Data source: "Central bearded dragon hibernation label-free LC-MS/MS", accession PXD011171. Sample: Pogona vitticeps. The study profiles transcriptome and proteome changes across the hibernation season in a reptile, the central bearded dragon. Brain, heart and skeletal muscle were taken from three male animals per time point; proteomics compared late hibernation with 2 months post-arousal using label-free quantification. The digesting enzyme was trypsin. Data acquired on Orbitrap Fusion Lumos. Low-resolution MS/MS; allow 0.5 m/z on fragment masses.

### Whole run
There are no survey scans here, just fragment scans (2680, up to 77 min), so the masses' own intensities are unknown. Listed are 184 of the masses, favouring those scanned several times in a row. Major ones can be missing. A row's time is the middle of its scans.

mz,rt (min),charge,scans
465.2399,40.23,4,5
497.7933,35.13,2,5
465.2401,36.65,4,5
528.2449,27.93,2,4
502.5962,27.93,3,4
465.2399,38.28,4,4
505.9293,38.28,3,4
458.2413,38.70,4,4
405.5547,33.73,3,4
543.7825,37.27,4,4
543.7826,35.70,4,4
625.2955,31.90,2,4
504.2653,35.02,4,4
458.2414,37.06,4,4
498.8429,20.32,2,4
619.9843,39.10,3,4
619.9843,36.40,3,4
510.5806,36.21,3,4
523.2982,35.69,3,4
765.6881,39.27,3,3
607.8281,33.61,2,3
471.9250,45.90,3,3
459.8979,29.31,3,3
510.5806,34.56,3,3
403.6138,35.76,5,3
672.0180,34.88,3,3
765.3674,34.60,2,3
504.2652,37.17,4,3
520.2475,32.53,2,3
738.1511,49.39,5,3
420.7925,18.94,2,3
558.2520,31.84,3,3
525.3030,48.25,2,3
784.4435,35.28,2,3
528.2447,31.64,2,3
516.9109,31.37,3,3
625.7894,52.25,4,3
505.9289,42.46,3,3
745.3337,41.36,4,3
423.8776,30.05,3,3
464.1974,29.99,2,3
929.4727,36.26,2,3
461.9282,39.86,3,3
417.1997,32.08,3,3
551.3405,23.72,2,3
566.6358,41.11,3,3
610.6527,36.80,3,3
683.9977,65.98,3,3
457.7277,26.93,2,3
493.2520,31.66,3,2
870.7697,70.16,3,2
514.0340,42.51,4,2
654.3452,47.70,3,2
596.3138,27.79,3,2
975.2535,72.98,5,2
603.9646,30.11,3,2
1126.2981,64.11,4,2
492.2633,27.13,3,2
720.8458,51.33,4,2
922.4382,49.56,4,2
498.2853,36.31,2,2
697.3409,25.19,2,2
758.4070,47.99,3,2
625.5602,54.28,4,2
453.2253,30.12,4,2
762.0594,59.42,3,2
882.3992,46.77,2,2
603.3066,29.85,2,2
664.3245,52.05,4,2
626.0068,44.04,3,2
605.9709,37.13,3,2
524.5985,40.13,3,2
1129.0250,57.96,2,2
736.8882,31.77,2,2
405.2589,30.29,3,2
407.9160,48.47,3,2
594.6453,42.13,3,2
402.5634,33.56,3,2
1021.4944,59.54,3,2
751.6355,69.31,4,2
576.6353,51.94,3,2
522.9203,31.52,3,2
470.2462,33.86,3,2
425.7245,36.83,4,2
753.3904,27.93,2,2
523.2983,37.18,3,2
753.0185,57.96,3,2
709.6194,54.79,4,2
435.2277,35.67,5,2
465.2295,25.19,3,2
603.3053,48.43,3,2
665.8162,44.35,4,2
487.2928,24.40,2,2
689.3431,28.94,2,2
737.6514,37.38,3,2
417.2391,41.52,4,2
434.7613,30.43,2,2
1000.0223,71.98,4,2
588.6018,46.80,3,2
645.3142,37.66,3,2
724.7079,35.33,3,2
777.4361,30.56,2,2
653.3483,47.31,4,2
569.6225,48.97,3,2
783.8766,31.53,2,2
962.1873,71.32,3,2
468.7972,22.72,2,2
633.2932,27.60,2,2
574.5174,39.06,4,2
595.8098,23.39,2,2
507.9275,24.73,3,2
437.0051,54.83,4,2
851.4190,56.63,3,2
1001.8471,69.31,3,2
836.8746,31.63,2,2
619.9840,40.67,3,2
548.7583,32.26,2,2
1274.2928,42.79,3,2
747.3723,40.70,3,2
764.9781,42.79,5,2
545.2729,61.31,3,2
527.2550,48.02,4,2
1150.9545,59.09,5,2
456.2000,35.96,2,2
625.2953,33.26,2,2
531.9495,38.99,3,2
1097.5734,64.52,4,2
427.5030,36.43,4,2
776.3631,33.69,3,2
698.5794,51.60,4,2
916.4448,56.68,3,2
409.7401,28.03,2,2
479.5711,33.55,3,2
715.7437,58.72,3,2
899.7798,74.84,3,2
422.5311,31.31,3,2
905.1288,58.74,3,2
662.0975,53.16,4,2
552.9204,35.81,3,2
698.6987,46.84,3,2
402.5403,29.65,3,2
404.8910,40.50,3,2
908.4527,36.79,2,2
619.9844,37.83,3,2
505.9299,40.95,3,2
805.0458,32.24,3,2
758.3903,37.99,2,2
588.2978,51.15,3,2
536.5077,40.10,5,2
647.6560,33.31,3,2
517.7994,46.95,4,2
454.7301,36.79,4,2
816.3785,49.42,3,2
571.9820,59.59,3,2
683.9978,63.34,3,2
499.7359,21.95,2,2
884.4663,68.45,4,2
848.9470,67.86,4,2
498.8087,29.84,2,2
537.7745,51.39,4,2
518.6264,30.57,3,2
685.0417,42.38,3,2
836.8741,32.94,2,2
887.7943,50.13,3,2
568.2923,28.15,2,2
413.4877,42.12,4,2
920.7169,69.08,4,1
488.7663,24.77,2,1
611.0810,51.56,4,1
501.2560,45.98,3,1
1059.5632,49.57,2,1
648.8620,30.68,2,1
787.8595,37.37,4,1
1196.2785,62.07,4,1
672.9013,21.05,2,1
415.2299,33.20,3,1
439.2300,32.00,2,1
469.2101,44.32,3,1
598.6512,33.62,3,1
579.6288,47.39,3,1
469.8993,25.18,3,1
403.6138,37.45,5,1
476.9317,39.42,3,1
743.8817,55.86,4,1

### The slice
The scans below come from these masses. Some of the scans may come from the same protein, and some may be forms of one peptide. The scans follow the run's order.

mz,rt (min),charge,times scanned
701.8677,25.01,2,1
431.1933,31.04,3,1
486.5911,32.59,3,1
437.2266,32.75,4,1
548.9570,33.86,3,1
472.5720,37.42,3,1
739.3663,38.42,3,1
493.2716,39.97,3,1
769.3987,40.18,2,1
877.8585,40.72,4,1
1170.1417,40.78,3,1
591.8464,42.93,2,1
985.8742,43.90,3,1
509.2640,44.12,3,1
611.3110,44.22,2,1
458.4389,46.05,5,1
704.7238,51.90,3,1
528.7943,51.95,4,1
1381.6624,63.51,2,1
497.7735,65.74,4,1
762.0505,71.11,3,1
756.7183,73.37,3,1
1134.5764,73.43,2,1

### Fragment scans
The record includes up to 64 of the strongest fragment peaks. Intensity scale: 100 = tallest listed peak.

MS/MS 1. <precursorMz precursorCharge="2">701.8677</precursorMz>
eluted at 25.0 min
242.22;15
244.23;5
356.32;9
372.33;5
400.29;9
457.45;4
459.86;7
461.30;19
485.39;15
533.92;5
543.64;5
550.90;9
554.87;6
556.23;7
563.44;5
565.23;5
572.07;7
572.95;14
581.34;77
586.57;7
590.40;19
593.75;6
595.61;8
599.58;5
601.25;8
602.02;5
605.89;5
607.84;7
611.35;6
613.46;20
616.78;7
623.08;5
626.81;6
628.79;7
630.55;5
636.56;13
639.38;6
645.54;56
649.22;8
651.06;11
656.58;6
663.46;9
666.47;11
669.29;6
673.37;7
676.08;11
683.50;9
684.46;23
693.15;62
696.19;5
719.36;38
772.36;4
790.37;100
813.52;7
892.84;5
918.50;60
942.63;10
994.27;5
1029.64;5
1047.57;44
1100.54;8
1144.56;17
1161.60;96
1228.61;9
Ion assignments: b2 at 242.22 | b3 at 356.32 | a4 at 457.45 | y9²⁺ at 459.86 | y5 at 461.30 | b4 at 485.39 | y11²⁺ at 581.34 | y6 at 590.40 | b5 at 613.46 | y12-H2O²⁺ at 636.56 | y12²⁺ at 645.54 | b6-H2O at 666.47 | b6 at 684.46 | precursor-H2O²⁺ at 693.15 | y7 at 719.36 | y8-H2O at 772.36 | y8 at 790.37 | b7 at 813.52 | y9 at 918.50 | b8 at 942.63 | y10-H2O at 1029.64 | y10 at 1047.57 | y11-NH3 at 1144.56 | y11 at 1161.60 | b12 at 1228.61
Candidate peptides:
* LKNEKAEEGGTAR [99%]
Source protein: Obscurin isoform X5 (OBSCN, A0ABM5GMQ0)

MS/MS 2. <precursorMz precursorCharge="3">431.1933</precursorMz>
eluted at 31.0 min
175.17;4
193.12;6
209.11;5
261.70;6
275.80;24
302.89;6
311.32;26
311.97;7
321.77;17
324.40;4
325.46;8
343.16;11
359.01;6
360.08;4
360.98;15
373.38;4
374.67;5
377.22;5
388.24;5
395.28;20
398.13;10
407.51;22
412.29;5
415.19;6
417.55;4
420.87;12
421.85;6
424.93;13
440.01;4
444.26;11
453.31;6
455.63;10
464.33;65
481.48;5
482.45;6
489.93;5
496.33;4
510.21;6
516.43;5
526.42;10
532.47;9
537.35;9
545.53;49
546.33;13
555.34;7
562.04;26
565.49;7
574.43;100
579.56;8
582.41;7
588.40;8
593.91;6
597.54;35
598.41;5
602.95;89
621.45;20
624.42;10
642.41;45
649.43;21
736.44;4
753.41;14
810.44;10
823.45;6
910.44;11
Ion assignments: y1 at 175.17 | y3 at 395.28 | y7²⁺ at 420.87 | y8²⁺ at 464.33 | y4 at 510.21 | y9²⁺ at 545.53 | y10²⁺ at 574.43 | y11²⁺ at 602.95 | y6 at 753.41 | y8-NH3 at 910.44
Candidate peptides:
* SGGYSSSRDYGR [99%]
Source protein: RNA-binding protein 3 (LOC110081131, A0A6J0TXJ0)

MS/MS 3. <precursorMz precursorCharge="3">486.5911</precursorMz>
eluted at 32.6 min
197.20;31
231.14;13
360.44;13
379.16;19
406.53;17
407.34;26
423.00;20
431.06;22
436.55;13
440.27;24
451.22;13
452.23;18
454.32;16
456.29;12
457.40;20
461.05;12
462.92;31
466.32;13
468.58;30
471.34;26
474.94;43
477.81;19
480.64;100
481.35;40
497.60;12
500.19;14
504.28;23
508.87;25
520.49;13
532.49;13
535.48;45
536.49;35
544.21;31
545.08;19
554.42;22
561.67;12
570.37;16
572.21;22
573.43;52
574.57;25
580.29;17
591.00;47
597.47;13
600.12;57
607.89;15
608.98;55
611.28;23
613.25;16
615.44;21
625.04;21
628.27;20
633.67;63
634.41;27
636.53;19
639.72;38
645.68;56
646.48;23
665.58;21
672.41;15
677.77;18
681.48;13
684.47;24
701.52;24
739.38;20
Ion assignments: b6²⁺ at 379.16 | b8-H2O²⁺ at 462.92 | precursor-H2O³⁺ at 480.64 | b4 at 500.19 | y9²⁺ at 544.21 | y5 at 573.43 | y5+i at 574.57 | y10²⁺ at 608.98 | b5-H2O at 611.28 | y11²⁺ at 665.58 | y6 at 701.52
Candidate peptides:
* QLEEEQQGLQKK [99%]
Source protein: Tropomyosin beta chain isoform X4 (TPM2, A0ABM5FUX8)

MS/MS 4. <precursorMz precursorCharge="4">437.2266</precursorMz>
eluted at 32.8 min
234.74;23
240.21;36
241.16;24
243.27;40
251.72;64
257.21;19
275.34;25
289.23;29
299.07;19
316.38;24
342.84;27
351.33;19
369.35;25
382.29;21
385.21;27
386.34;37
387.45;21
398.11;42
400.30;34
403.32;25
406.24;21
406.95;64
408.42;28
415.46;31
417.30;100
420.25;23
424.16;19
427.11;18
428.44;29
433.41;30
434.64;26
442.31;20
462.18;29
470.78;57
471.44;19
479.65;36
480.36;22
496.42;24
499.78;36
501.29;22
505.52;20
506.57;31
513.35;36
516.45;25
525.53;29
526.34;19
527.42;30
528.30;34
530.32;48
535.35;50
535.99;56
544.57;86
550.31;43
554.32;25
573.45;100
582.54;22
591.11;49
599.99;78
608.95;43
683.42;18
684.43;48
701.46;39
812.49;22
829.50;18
Against scan 3, this peptide measures about 288.13 Da heavier. The peaks in common include that scan's y5, y6, y9²⁺ and y10²⁺.
Ion assignments: y2 at 275.34 | b2 at 289.23 | y3 at 403.32 | y7²⁺ at 415.46 | b3 at 417.30 | y8²⁺ at 479.65 | y4 at 516.45 | b4 at 530.32 | y9²⁺ at 544.57 | y5 at 573.45 | y10²⁺ at 608.95 | y6-H2O at 683.42 | y6 at 701.46 | y7 at 829.50
Candidate peptides:
* C(+57.02)KQLEEEQQGLQKK [99%]
Source protein: Tropomyosin beta chain isoform X4 (TPM2, A0ABM5FUX8)

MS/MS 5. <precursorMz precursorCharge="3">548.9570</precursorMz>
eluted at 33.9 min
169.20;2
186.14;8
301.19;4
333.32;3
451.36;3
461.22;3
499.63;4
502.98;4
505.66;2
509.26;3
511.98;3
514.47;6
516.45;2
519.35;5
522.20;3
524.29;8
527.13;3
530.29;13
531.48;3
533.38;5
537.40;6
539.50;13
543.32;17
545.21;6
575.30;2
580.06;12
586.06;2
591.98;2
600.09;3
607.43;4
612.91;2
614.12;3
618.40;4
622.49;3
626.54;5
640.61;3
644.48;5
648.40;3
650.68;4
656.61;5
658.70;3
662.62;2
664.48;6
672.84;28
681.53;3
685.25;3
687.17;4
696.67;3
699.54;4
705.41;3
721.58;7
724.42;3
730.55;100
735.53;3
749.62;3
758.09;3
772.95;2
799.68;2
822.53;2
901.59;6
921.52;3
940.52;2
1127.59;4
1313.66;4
Ion assignments: b2-NH3 at 169.20 | b2 at 186.14 | b3 at 301.19 | y3 at 333.32 | b10²⁺ at 514.47 | y5 at 519.35 | y15-H2O³⁺ at 524.29 | y15³⁺ at 530.29 | precursor-H2O³⁺ at 543.32 | y11²⁺ at 580.06 | b12²⁺ at 607.43 | y6 at 618.40 | y12²⁺ at 644.48 | y13²⁺ at 672.84 | y7 at 705.41 | y14²⁺ at 730.55 | y9 at 901.59 | b9 at 940.52
Candidate peptides:
* GKDGETRPVSVSVGEK [99%]
Source protein: 10 kDa heat shock protein, mitochondrial (HSPE1, A0A6J0TQY0)

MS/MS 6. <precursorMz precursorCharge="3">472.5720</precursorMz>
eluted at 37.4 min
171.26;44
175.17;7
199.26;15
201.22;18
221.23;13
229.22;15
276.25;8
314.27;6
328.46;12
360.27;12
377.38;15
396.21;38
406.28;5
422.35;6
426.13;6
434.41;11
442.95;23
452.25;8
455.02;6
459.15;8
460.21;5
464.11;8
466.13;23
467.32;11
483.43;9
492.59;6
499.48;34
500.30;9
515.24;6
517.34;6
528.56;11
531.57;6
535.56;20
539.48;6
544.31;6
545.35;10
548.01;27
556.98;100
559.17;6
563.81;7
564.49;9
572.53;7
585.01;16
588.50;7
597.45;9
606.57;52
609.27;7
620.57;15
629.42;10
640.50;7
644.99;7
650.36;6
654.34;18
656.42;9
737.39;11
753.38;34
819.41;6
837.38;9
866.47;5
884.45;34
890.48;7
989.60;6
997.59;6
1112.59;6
Ion assignments: b6²⁺ at 328.46 | b7²⁺ at 377.38 | b8²⁺ at 434.41 | b9²⁺ at 499.48 | y4 at 548.01 | b10²⁺ or b5 at 556.98 | y5-H2O at 644.99 | b6 at 656.42 | b7 at 753.38
Candidate peptides:
* QTLLTVPDEDER [30%]
* ESQDGTFSFIRK picked at isotope +1 [10%]
Different peptides fit this precursor.
Source protein: MYCBP-associated protein isoform X1 (MYCBPAP, A0A6J0VGX0), if the peptide is right

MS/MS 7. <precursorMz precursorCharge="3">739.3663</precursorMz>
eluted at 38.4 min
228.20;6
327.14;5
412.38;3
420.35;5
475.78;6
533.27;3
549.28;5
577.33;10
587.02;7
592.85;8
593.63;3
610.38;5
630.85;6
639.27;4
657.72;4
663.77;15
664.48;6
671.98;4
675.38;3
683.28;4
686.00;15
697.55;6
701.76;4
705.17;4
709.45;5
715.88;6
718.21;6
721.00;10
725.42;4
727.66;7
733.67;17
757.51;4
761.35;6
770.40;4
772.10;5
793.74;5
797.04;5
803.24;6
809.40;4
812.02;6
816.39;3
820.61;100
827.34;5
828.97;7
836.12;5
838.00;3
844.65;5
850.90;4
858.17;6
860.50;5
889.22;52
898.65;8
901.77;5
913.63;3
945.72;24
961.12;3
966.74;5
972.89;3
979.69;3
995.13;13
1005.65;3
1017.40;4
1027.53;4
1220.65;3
Ion assignments: b3 at 228.20 | b4 at 327.14 | y4 at 420.35 | b6 at 577.33 | y17³⁺ at 663.77 | y11²⁺ at 686.00 | precursor-H2O³⁺ at 733.67 | y13²⁺ at 772.10 | y14²⁺ at 820.61 | y15²⁺ at 889.22 | b16²⁺ at 898.65 | y16²⁺ at 945.72 | y17²⁺ at 995.13
Candidate peptides:
* AGVVLHPGDKYEMRQDGTSR [90%]
Source protein: Obscurin isoform X5 (OBSCN, A0ABM5GMQ0)

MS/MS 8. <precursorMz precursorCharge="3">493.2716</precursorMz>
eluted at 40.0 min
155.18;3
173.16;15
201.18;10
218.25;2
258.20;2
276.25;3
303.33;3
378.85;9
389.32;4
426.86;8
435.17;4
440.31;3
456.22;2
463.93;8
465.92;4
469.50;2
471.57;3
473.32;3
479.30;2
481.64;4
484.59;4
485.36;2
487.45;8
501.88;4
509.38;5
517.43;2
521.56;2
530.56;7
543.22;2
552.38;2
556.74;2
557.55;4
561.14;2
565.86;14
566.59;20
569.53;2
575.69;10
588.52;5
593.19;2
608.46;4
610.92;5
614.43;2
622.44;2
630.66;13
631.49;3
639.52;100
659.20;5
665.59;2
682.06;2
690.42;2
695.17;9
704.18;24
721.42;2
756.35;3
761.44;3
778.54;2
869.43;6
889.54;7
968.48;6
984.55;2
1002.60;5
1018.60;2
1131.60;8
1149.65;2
Ion assignments: a2 at 173.16 | b2 at 201.18 | y2-H2O at 258.20 | y2 at 276.25 | y7-H2O²⁺ at 378.85 | y3 at 389.32 | y12-H2O³⁺ at 463.93 | y8²⁺ at 465.92 | precursor-H2O³⁺ at 487.45 | y4 at 517.43 | y9²⁺ at 530.56 | y10²⁺ at 565.86 | y5 at 588.52 | y11-H2O²⁺ at 630.66 | y11²⁺ at 639.52 | y12-H2O²⁺ at 695.17 | y12²⁺ at 704.18
Candidate peptides:
* AEFAERSVAKLEK [99%]
Source protein: Tropomyosin beta chain isoform X4 (TPM2, A0ABM5FUX8)

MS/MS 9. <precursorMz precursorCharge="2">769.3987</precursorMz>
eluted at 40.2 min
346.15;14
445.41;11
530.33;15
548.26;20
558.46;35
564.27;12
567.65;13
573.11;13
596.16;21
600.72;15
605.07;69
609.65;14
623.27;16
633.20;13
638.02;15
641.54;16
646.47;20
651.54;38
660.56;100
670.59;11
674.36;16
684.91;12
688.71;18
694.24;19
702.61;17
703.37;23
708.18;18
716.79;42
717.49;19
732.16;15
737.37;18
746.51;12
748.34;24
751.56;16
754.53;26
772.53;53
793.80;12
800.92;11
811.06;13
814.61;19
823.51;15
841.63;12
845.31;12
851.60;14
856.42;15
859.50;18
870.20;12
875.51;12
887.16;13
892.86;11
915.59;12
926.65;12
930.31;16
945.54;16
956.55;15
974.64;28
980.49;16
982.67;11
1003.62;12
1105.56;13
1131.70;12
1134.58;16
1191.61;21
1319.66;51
Ion assignments: b4 at 445.41 | a5 at 530.33 | b5 at 558.46 | y5 at 564.27 | b12-H2O²⁺ at 651.54 | b12²⁺ at 660.56 | b13²⁺ at 716.79 | y7-H2O at 748.34 | b7-H2O at 754.53 | b7 at 772.53 | b8-H2O at 841.63 | b8 at 859.50 | b9-H2O at 956.55 | b9 at 974.64 | y9 at 980.49 | b10 at 1134.58 | b11 at 1191.61 | b12 at 1319.66
Candidate peptides:
* TSKKITISDC(+57.02)GQLS [99%]
Source protein: Peptidyl-prolyl cis-trans isomerase (PPIA, A0A6J0UGD9)

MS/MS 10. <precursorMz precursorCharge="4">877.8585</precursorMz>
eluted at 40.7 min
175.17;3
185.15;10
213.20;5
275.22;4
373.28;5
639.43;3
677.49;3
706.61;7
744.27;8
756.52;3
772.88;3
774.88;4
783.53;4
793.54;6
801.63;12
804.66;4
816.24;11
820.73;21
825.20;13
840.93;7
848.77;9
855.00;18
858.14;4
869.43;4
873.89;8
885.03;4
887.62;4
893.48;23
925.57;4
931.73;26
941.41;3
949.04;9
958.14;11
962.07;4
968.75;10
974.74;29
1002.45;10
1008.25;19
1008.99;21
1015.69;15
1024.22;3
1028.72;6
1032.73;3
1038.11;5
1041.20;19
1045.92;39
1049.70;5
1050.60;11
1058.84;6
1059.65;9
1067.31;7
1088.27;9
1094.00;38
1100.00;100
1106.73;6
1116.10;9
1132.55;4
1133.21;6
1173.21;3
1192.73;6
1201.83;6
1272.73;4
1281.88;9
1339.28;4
Ion assignments: y1 at 175.17 | a2 at 185.15 | b2 at 213.20 | b3 at 373.28 | y16³⁺ at 677.49 | y18³⁺ at 744.27 | y12²⁺ at 793.54 | y20³⁺ at 801.63 | y21³⁺ at 855.00 | y14²⁺ at 893.48 | y23³⁺ at 931.73 | y15-H2O²⁺ at 949.04 | y15²⁺ at 958.14 | y24³⁺ at 974.74 | y25³⁺ at 1008.25 | y16²⁺ at 1015.69 | y26³⁺ at 1045.92 | y17²⁺ at 1058.84 | y28³⁺ at 1132.55 | y19²⁺ at 1173.21 | y20²⁺ at 1201.83 | y21²⁺ at 1281.88 | y22²⁺ at 1339.28
Candidate peptides:
* LVC(+57.02)NTEDDC(+57.02)GDLSDEAEC(+57.02)ENERPPPC(+57.02)RDR [99%]
Source protein: Complement component C9 (C9, A0ABM5FU52)

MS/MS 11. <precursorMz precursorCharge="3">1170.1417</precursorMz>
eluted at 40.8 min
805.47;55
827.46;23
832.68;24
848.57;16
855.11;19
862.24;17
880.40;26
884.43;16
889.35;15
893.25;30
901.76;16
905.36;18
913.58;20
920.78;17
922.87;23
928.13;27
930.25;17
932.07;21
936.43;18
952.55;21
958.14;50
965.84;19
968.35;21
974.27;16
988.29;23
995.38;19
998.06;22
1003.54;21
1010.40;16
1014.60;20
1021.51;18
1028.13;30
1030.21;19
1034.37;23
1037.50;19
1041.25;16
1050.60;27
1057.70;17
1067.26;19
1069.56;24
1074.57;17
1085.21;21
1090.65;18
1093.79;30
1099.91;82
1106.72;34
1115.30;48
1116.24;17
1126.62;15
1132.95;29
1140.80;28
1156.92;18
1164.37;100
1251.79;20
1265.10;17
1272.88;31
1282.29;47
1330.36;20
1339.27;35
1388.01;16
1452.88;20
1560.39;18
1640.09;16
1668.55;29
Ion assignments: b15²⁺ at 862.24 | y7-NH3 at 880.40 | y14²⁺ or y22³⁺ at 893.25 | y15²⁺ at 958.14 | y27³⁺ at 1099.91 | b19²⁺ or y18-H2O²⁺ at 1106.72 | y18²⁺ at 1115.30 | y22²⁺ at 1339.27
Candidate peptides:
* LVC(+57.02)NTEDDC(+57.02)GDLSDEAEC(+57.02)ENERPPPC(+57.02)RDR [60%]
Source protein: Complement component C9 (C9, A0ABM5FU52), if the peptide is right

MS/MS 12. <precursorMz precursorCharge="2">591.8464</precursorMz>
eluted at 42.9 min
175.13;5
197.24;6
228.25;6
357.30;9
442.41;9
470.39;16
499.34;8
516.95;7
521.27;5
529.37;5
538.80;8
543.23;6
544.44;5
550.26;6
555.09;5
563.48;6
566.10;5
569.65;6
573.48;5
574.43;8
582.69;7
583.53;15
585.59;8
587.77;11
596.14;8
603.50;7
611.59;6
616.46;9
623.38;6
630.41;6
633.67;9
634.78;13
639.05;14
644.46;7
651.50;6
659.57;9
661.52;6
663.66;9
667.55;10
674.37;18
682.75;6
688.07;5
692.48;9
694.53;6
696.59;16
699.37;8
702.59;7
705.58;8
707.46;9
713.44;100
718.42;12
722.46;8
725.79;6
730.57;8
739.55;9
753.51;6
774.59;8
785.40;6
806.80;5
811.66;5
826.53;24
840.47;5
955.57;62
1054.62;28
Ion assignments: y1 at 175.13 | b2 at 228.25 | b3 at 357.30 | a4 at 442.41 | b4 at 470.39 | y5 at 529.37 | y6 at 616.46 | y7 at 713.44 | b7 at 753.51 | y8 at 826.53 | b8 at 840.47 | y9 at 955.57 | y10 at 1054.62
Candidate peptides:
* KVELPSVSPAR [99%]
Source protein: Elongation factor 1-delta (LOC110070155, A0A6J0SAQ1)

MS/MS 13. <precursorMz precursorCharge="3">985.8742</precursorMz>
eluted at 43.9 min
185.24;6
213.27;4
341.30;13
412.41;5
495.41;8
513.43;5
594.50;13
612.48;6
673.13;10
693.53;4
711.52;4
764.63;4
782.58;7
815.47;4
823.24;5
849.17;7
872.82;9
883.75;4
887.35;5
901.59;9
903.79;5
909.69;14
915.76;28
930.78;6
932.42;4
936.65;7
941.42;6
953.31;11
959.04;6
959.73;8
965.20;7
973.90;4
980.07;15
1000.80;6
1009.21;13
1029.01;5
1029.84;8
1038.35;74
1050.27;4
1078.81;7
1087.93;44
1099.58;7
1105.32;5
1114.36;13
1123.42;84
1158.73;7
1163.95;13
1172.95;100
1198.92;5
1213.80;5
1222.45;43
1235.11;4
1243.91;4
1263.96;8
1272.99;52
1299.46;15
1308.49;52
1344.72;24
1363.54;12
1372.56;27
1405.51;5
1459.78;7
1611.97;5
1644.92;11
Relative to scan 5, this peptide measures about 1310.75 Da heavier. Recurring here: that scan's y9 and y13²⁺. Shifted by that mass: that scan's b3 to 1611.97 (b17 here).
Ion assignments: a2 at 185.24 | b2 at 213.27 | b3 at 341.30 | b4 at 412.41 | b5-H2O at 495.41 | b5 at 513.43 | b6-H2O at 594.50 | b6 at 612.48 | y13²⁺ at 673.13 | b7-H2O at 693.53 | b7 at 711.52 | b8-H2O at 764.63 | b8 at 782.58 | y25³⁺ at 815.47 | y16²⁺ at 823.24 | y27³⁺ at 872.82 | y17²⁺ at 887.35 | y9 at 901.59 | y18²⁺ at 930.78 | y29³⁺ at 953.31 | y19²⁺ at 959.04 | precursor-H2O³⁺ at 980.07 | y21²⁺ at 1038.35 | y22²⁺ at 1087.93 | y23-H2O²⁺ at 1114.36 | y23²⁺ at 1123.42 | y11 at 1158.73 | y24-H2O²⁺ at 1163.95 | y24²⁺ at 1172.95 | y25²⁺ at 1222.45 | y26²⁺ at 1272.99 | y27-H2O²⁺ at 1299.46 | y27²⁺ at 1308.49 | y13 at 1344.72 | y28-H2O²⁺ at 1363.54 | y28²⁺ at 1372.56 | b29²⁺ at 1405.51 | y14 at 1459.78 | b17 at 1611.97 | y16 at 1644.92
Candidate peptides:
* VLQATVVAVGTGSKGKDGETRPVSVSVGEK [99%]
Source protein: 10 kDa heat shock protein, mitochondrial (HSPE1, A0A6J0TQY0)

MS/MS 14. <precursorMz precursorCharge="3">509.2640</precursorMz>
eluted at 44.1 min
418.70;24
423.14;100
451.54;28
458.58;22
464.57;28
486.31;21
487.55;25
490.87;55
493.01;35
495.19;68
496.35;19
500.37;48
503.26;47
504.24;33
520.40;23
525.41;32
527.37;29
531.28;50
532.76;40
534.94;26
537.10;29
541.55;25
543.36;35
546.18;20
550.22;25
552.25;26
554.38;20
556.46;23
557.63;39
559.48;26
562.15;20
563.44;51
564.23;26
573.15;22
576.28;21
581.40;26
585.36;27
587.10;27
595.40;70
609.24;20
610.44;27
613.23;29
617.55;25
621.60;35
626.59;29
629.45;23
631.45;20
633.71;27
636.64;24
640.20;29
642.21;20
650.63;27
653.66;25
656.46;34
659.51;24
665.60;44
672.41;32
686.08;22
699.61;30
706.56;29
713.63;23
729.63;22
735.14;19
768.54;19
Ion assignments: precursor-H2O³⁺ at 503.26 | y9²⁺ at 550.22 | y5 at 595.40 | b7 at 768.54
Candidate peptides:
* IEAIINNYPEGHR [90%]
Source protein: NADH dehydrogenase [ubiquinone] flavoprotein 2, mitochondrial (NDUFV2, A0A6J0TPX2)

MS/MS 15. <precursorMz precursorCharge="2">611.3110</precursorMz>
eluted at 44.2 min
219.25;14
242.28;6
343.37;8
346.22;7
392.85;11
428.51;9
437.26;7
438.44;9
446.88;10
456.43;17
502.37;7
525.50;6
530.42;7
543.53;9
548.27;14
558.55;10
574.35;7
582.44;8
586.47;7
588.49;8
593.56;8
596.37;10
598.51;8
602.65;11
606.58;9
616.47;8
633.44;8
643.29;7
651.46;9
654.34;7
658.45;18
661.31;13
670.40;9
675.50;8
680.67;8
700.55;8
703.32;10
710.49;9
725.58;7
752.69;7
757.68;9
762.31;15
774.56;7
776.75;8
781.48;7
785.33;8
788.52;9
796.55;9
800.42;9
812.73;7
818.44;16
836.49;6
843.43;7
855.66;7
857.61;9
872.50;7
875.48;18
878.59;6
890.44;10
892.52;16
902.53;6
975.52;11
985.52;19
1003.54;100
Relative to scan 9, the neutral mass is about 316.18 Da lighter. Shifted by that mass: that scan's b5 to 242.28 (b2 here), b7 to 456.43 (b4 here), b8 to 543.53 (b5 here), b9 to 658.45 (b6 here), b10 to 818.44 (b7 here).
Ion assignments: y2 at 219.25 | b2 at 242.28 | b3 at 343.37 | b4-H2O or b8²⁺ at 438.44 | b4 at 456.43 | b5-H2O at 525.50 | b5 at 543.53 | precursor-H2O²⁺ at 602.65 | b6 at 658.45 | y6-H2O at 661.31 | b7-H2O at 800.42 | b7 at 818.44 | b8 at 875.48 | a9 at 975.52 | b9-H2O at 985.52 | b9 at 1003.54
Candidate peptides:
* KITISDC(+57.02)GQLS [99%]
Source protein: Peptidyl-prolyl cis-trans isomerase (PPIA, A0A6J0UGD9)

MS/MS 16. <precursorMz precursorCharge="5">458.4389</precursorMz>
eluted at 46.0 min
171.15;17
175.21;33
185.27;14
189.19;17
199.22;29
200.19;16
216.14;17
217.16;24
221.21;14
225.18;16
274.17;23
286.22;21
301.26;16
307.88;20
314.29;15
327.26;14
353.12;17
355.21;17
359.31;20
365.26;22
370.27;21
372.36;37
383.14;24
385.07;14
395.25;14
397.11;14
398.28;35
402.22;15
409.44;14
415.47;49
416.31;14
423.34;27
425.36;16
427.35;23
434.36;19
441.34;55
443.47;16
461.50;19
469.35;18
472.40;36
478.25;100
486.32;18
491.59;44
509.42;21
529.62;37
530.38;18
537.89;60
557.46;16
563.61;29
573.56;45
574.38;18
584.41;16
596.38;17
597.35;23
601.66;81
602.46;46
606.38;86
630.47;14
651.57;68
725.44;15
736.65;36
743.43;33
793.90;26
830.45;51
Ion assignments: no assignments
Candidate peptides: no confident match

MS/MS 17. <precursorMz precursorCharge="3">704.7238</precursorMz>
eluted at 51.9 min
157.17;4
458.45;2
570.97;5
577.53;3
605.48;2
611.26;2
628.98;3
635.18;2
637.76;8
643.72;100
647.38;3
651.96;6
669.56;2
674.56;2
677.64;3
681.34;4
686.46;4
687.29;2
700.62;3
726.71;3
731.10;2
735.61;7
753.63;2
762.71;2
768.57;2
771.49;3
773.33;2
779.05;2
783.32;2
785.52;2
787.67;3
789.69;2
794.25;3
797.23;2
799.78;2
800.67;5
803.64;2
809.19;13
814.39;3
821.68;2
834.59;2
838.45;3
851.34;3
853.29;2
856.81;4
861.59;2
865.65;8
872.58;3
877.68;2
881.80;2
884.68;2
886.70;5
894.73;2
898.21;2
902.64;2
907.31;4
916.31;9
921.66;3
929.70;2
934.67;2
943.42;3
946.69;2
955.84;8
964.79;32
Ion assignments: y10²⁺ at 570.97 | y17³⁺ at 643.72 | y13²⁺ at 735.61 | y7 at 785.52 | y14²⁺ at 809.19 | y15²⁺ at 865.65 | y16²⁺ at 916.31 | y17-H2O²⁺ or y17-NH3²⁺ at 955.84 | y17²⁺ at 964.79
Candidate peptides:
* AIPTLFVTEPEERRGAAVR [99%]
Source protein: Obscurin isoform X5 (OBSCN, A0ABM5GMQ0)

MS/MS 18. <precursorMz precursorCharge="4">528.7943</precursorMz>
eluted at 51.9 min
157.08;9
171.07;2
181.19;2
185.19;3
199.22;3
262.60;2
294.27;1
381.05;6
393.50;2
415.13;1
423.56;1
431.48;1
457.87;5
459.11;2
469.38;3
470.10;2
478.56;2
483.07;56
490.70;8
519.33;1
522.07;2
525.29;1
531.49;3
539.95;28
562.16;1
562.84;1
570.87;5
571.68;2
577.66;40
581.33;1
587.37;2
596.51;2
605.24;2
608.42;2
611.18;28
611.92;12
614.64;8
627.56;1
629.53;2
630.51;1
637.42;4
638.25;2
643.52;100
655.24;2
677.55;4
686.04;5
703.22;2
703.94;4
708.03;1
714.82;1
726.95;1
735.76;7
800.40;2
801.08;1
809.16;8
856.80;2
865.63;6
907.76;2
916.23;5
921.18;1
Same neutral mass as scan 17, in a different charge state and at about the same time. The peaks in common include that scan's y10²⁺, y13²⁺, y14²⁺, y15²⁺ and y16²⁺.
Ion assignments: a2 or y1-H2O at 157.08 | b2 at 185.19 | y10³⁺ at 381.05 | y7²⁺ at 393.50 | y13³⁺ at 490.70 | y14³⁺ at 539.95 | y10²⁺ at 570.87 | y15³⁺ at 577.66 | y16³⁺ or y6-H2O at 611.18 | b6 or y17³⁺ at 643.52 | y12²⁺ at 686.04 | y13²⁺ at 735.76 | y14²⁺ at 809.16 | y15²⁺ at 865.63 | y16²⁺ at 916.23
Candidate peptides:
* AIPTLFVTEPEERRGAAVR [99%]
Source protein: Obscurin isoform X5 (OBSCN, A0ABM5GMQ0)

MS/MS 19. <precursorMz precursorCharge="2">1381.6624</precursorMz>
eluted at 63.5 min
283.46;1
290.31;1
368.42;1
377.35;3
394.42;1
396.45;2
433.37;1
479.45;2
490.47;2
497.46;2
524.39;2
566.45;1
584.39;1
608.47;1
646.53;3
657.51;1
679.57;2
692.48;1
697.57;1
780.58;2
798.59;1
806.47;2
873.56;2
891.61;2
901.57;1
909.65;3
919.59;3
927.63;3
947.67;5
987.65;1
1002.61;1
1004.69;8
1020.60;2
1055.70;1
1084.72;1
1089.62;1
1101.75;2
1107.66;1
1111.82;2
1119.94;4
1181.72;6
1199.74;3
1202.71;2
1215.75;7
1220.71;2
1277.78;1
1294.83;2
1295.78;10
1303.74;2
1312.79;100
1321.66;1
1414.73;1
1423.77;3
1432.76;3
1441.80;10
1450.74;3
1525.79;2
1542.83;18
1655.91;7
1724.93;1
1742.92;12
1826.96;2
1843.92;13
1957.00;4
Ion assignments: b3-H2O at 377.35 | y6 at 646.53 | a9 at 891.61 | b9 at 919.59 | y9 at 947.67 | y10 at 1004.69 | b10 at 1020.60 | y12 at 1215.75 | y13-H2O at 1294.83 | y13-NH3 at 1295.78 | y13 at 1312.79 | y14-H2O at 1423.77 | b14-H2O at 1432.76 | y14 at 1441.80 | b14 at 1450.74 | y15 at 1542.83 | y16 at 1655.91 | y17 at 1742.92 | y18 at 1843.92 | y19 at 1957.00
Candidate peptides:
* FSC(+57.02)EPAGGLTSLTEPPNGPGFGVRSDL [99%]
Source protein: NADH dehydrogenase [ubiquinone] flavoprotein 2, mitochondrial (NDUFV2, A0A6J0TPX2)

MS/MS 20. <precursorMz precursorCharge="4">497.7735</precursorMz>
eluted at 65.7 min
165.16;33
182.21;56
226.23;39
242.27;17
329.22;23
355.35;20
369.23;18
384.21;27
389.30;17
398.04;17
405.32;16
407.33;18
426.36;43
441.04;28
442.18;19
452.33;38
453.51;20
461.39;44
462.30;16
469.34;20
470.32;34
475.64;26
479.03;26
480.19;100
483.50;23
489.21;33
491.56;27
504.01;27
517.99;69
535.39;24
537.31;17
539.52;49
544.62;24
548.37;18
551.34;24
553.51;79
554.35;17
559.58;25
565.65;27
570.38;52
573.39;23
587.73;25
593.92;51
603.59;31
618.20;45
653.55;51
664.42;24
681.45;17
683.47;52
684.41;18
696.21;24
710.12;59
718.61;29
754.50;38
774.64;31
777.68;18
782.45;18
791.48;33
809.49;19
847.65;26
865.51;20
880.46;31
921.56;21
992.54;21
Ion assignments: y1 at 182.21 | b2 at 226.23 | y2 at 329.22 | b8-H2O²⁺ at 452.33 | b8²⁺ at 461.39 | b9²⁺ at 517.99 | b5 at 535.39 | b10²⁺ at 553.51 | y4 at 570.38 | b11²⁺ at 618.20 | b12²⁺ at 653.55 | b6 at 664.42 | y5 at 683.47 | y5+i at 684.41 | b13²⁺ at 710.12 | y12-H2O²⁺ at 718.61 | y6 at 754.50 | y7-H2O at 865.51 | b8 at 921.56
Candidate peptides:
* KPPPDEKEIAEALKIFY [99%]
Source protein: glutathione transferase (LOC110071524, A0ABM5GG55)

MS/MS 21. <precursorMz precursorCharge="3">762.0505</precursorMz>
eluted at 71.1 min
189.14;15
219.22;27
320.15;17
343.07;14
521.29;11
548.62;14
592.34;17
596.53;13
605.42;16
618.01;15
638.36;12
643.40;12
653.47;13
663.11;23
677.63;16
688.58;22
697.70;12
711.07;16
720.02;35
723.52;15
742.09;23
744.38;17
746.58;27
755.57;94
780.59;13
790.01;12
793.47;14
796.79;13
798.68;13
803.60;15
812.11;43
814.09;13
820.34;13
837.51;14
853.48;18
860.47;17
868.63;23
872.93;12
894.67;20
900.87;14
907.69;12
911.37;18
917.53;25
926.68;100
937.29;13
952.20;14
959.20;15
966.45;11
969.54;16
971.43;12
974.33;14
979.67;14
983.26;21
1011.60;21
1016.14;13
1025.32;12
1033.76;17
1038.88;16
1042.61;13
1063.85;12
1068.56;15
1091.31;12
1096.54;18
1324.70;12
Ion assignments: y2 at 219.22 | y3 at 320.15 | b10-H2O²⁺ at 596.53 | b10²⁺ at 605.42 | b5 at 638.36 | b11²⁺ at 663.11 | b12-H2O²⁺ at 711.07 | b12²⁺ at 720.02 | b13-H2O²⁺ at 746.58 | b13²⁺ at 755.57 | b14²⁺ at 812.11 | b16-H2O²⁺ at 917.53 | b16²⁺ at 926.68 | b17²⁺ at 983.26 | b18²⁺ at 1033.76 | b9 at 1096.54 | b11 at 1324.70
Candidate peptides:
* M(+15.99)KYKAISEELDNALNDITSL [99%]
Source protein: Tropomyosin beta chain isoform X4 (TPM2, A0ABM5FUX8)

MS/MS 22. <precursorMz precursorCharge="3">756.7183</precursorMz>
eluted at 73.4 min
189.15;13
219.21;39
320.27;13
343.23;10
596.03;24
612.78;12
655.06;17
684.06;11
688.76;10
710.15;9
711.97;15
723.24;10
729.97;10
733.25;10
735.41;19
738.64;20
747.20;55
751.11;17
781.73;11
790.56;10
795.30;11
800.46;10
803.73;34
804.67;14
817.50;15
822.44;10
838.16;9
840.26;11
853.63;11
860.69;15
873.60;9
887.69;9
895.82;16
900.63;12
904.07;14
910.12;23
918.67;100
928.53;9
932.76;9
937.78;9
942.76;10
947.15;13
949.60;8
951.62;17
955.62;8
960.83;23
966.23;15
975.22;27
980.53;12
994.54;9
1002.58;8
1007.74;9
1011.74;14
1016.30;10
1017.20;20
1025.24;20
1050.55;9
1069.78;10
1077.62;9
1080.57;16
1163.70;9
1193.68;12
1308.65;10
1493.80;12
Against scan 21, this peptide measures about 16.00 Da lighter. Recurring here: that scan's y2 and y3. Moved by the same mass, divided by the ion's charge: that scan's b9 to 1080.57, b11 to 1308.65, b11²⁺ to 655.06, b12²⁺ to 711.97, b13²⁺ to 747.20.
Ion assignments: y2 at 219.21 | y3 at 320.27 | b11²⁺ at 655.06 | b12²⁺ at 711.97 | b6 at 735.41 | b13-H2O²⁺ at 738.64 | b13²⁺ at 747.20 | precursor-H2O³⁺ at 751.11 | b14²⁺ at 803.73 | b7 at 822.44 | b16²⁺ at 918.67 | b8 at 951.62 | b17-H2O²⁺ at 966.23 | b17²⁺ at 975.22 | b9 at 1080.57 | b10 at 1193.68 | b11 at 1308.65 | b13 at 1493.80
Candidate peptides:
* MKYKAISEELDNALNDITSL [99%]
Source protein: Tropomyosin beta chain isoform X4 (TPM2, A0ABM5FUX8)

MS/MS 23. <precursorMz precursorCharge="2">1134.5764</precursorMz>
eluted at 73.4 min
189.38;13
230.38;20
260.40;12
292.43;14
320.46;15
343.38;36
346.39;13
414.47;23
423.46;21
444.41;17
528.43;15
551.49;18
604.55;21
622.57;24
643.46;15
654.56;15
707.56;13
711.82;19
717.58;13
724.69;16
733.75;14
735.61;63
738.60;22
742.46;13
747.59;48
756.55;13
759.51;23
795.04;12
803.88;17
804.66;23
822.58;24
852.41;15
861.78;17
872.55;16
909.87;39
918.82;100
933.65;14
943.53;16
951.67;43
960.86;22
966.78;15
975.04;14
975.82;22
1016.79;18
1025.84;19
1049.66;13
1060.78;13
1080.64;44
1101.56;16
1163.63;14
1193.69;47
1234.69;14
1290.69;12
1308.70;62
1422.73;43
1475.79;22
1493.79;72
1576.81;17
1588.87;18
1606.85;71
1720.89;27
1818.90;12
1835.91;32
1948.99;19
Same neutral mass as scan 22, at another charge and at about the same time. The peaks in common include that scan's b9, b10, b11, b13, b13²⁺, b16²⁺, b17²⁺ and y3.
Ion assignments: b2 at 260.40 | y3 at 320.46 | b3 at 423.46 | b4 at 551.49 | b5-H2O at 604.55 | b5 at 622.57 | a6 at 707.56 | b6-H2O at 717.58 | b6 at 735.61 | b13²⁺ at 747.59 | b7 at 822.58 | b16²⁺ at 918.82 | b8-H2O at 933.65 | y9-NH3 at 943.53 | b8 at 951.67 | b17²⁺ at 975.04 | b18²⁺ at 1025.84 | b9 at 1080.64 | b10 at 1193.69 | b11-H2O at 1290.69 | b11 at 1308.70 | b12 at 1422.73 | b13-H2O at 1475.79 | b13 at 1493.79 | b14-H2O at 1588.87 | b14 at 1606.85 | b15 at 1720.89 | b16-NH3 at 1818.90 | b16 at 1835.91 | b17 at 1948.99
Candidate peptides:
* MKYKAISEELDNALNDITSL [99%]
Source protein: Tropomyosin beta chain isoform X4 (TPM2, A0ABM5FUX8)

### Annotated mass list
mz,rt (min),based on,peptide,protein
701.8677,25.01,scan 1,LKNEKAEEGGTAR,OBSCN
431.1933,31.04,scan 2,SGGYSSSRDYGR,RNA-binding protein 3 (A0A6J0TXJ0)
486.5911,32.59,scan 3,QLEEEQQGLQKK,TPM2
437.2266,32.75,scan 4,C(+57.02)KQLEEEQQGLQKK,TPM2
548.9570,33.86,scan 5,GKDGETRPVSVSVGEK,HSPE1
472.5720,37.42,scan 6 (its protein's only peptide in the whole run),QTLLTVPDEDER (only a guess),"MYCBPAP, if the peptide is right (rests on one peptide)"
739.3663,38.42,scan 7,AGVVLHPGDKYEMRQDGTSR,OBSCN
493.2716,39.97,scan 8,AEFAERSVAKLEK,TPM2
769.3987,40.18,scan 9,TSKKITISDC(+57.02)GQLS,PPIA
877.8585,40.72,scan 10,LVC(+57.02)NTEDDC(+57.02)GDLSDEAEC(+57.02)ENERPPPC(+57.02)RDR,Complement component C9 (A0ABM5FU52)
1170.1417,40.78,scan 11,LVC(+57.02)NTEDDC(+57.02)GDLSDEAEC(+57.02)ENERPPPC(+57.02)RDR (uncertain),"Complement component C9 (A0ABM5FU52), if the peptide is right"
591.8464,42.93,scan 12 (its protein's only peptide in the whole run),KVELPSVSPAR,Elongation factor 1-delta (A0A6J0SAQ1) (rests on one peptide)
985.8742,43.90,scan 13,VLQATVVAVGTGSKGKDGETRPVSVSVGEK,HSPE1
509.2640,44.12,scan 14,IEAIINNYPEGHR,NDUFV2
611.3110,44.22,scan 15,KITISDC(+57.02)GQLS,PPIA
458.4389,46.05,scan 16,unknown,-
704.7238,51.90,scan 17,AIPTLFVTEPEERRGAAVR,OBSCN
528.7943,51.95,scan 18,AIPTLFVTEPEERRGAAVR,OBSCN
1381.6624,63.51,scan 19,FSC(+57.02)EPAGGLTSLTEPPNGPGFGVRSDL,NDUFV2
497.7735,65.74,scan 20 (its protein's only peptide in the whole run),KPPPDEKEIAEALKIFY,glutathione transferase (A0ABM5GG55) (rests on one peptide)
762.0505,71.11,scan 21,M(+15.99)KYKAISEELDNALNDITSL,TPM2
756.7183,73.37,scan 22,MKYKAISEELDNALNDITSL,TPM2
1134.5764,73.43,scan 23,MKYKAISEELDNALNDITSL,TPM2

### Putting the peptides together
- Scans 1, 7, 17 and 18: 3 peptides of Obscurin isoform X5 (OBSCN, A0ABM5GMQ0). These scans cover residues 4186-4198, 4215-4234 and 7040-7058 of its 7452 residues.
- Scans 3, 4, 8, 21, 22 and 23: 4 peptides of Tropomyosin beta chain isoform X4 (TPM2, A0ABM5FUX8). These scans cover residues 36-49, 239-251 and 265-284 of its 284 residues.
- Scans 5 and 13: 2 peptides of 10 kDa heat shock protein, mitochondrial (HSPE1, A0A6J0TQY0). These scans cover residues 41-70 of its 102 residues.
- Scans 9 and 15: 2 peptides of Peptidyl-prolyl cis-trans isomerase (PPIA, A0A6J0UGD9). These scans cover residues 152-165 of its 165 residues.
- Scans 14 and 19: 2 peptides of NADH dehydrogenase [ubiquinone] flavoprotein 2, mitochondrial (NDUFV2, A0A6J0TPX2). These scans cover residues 59-71 and 219-245 of its 245 residues.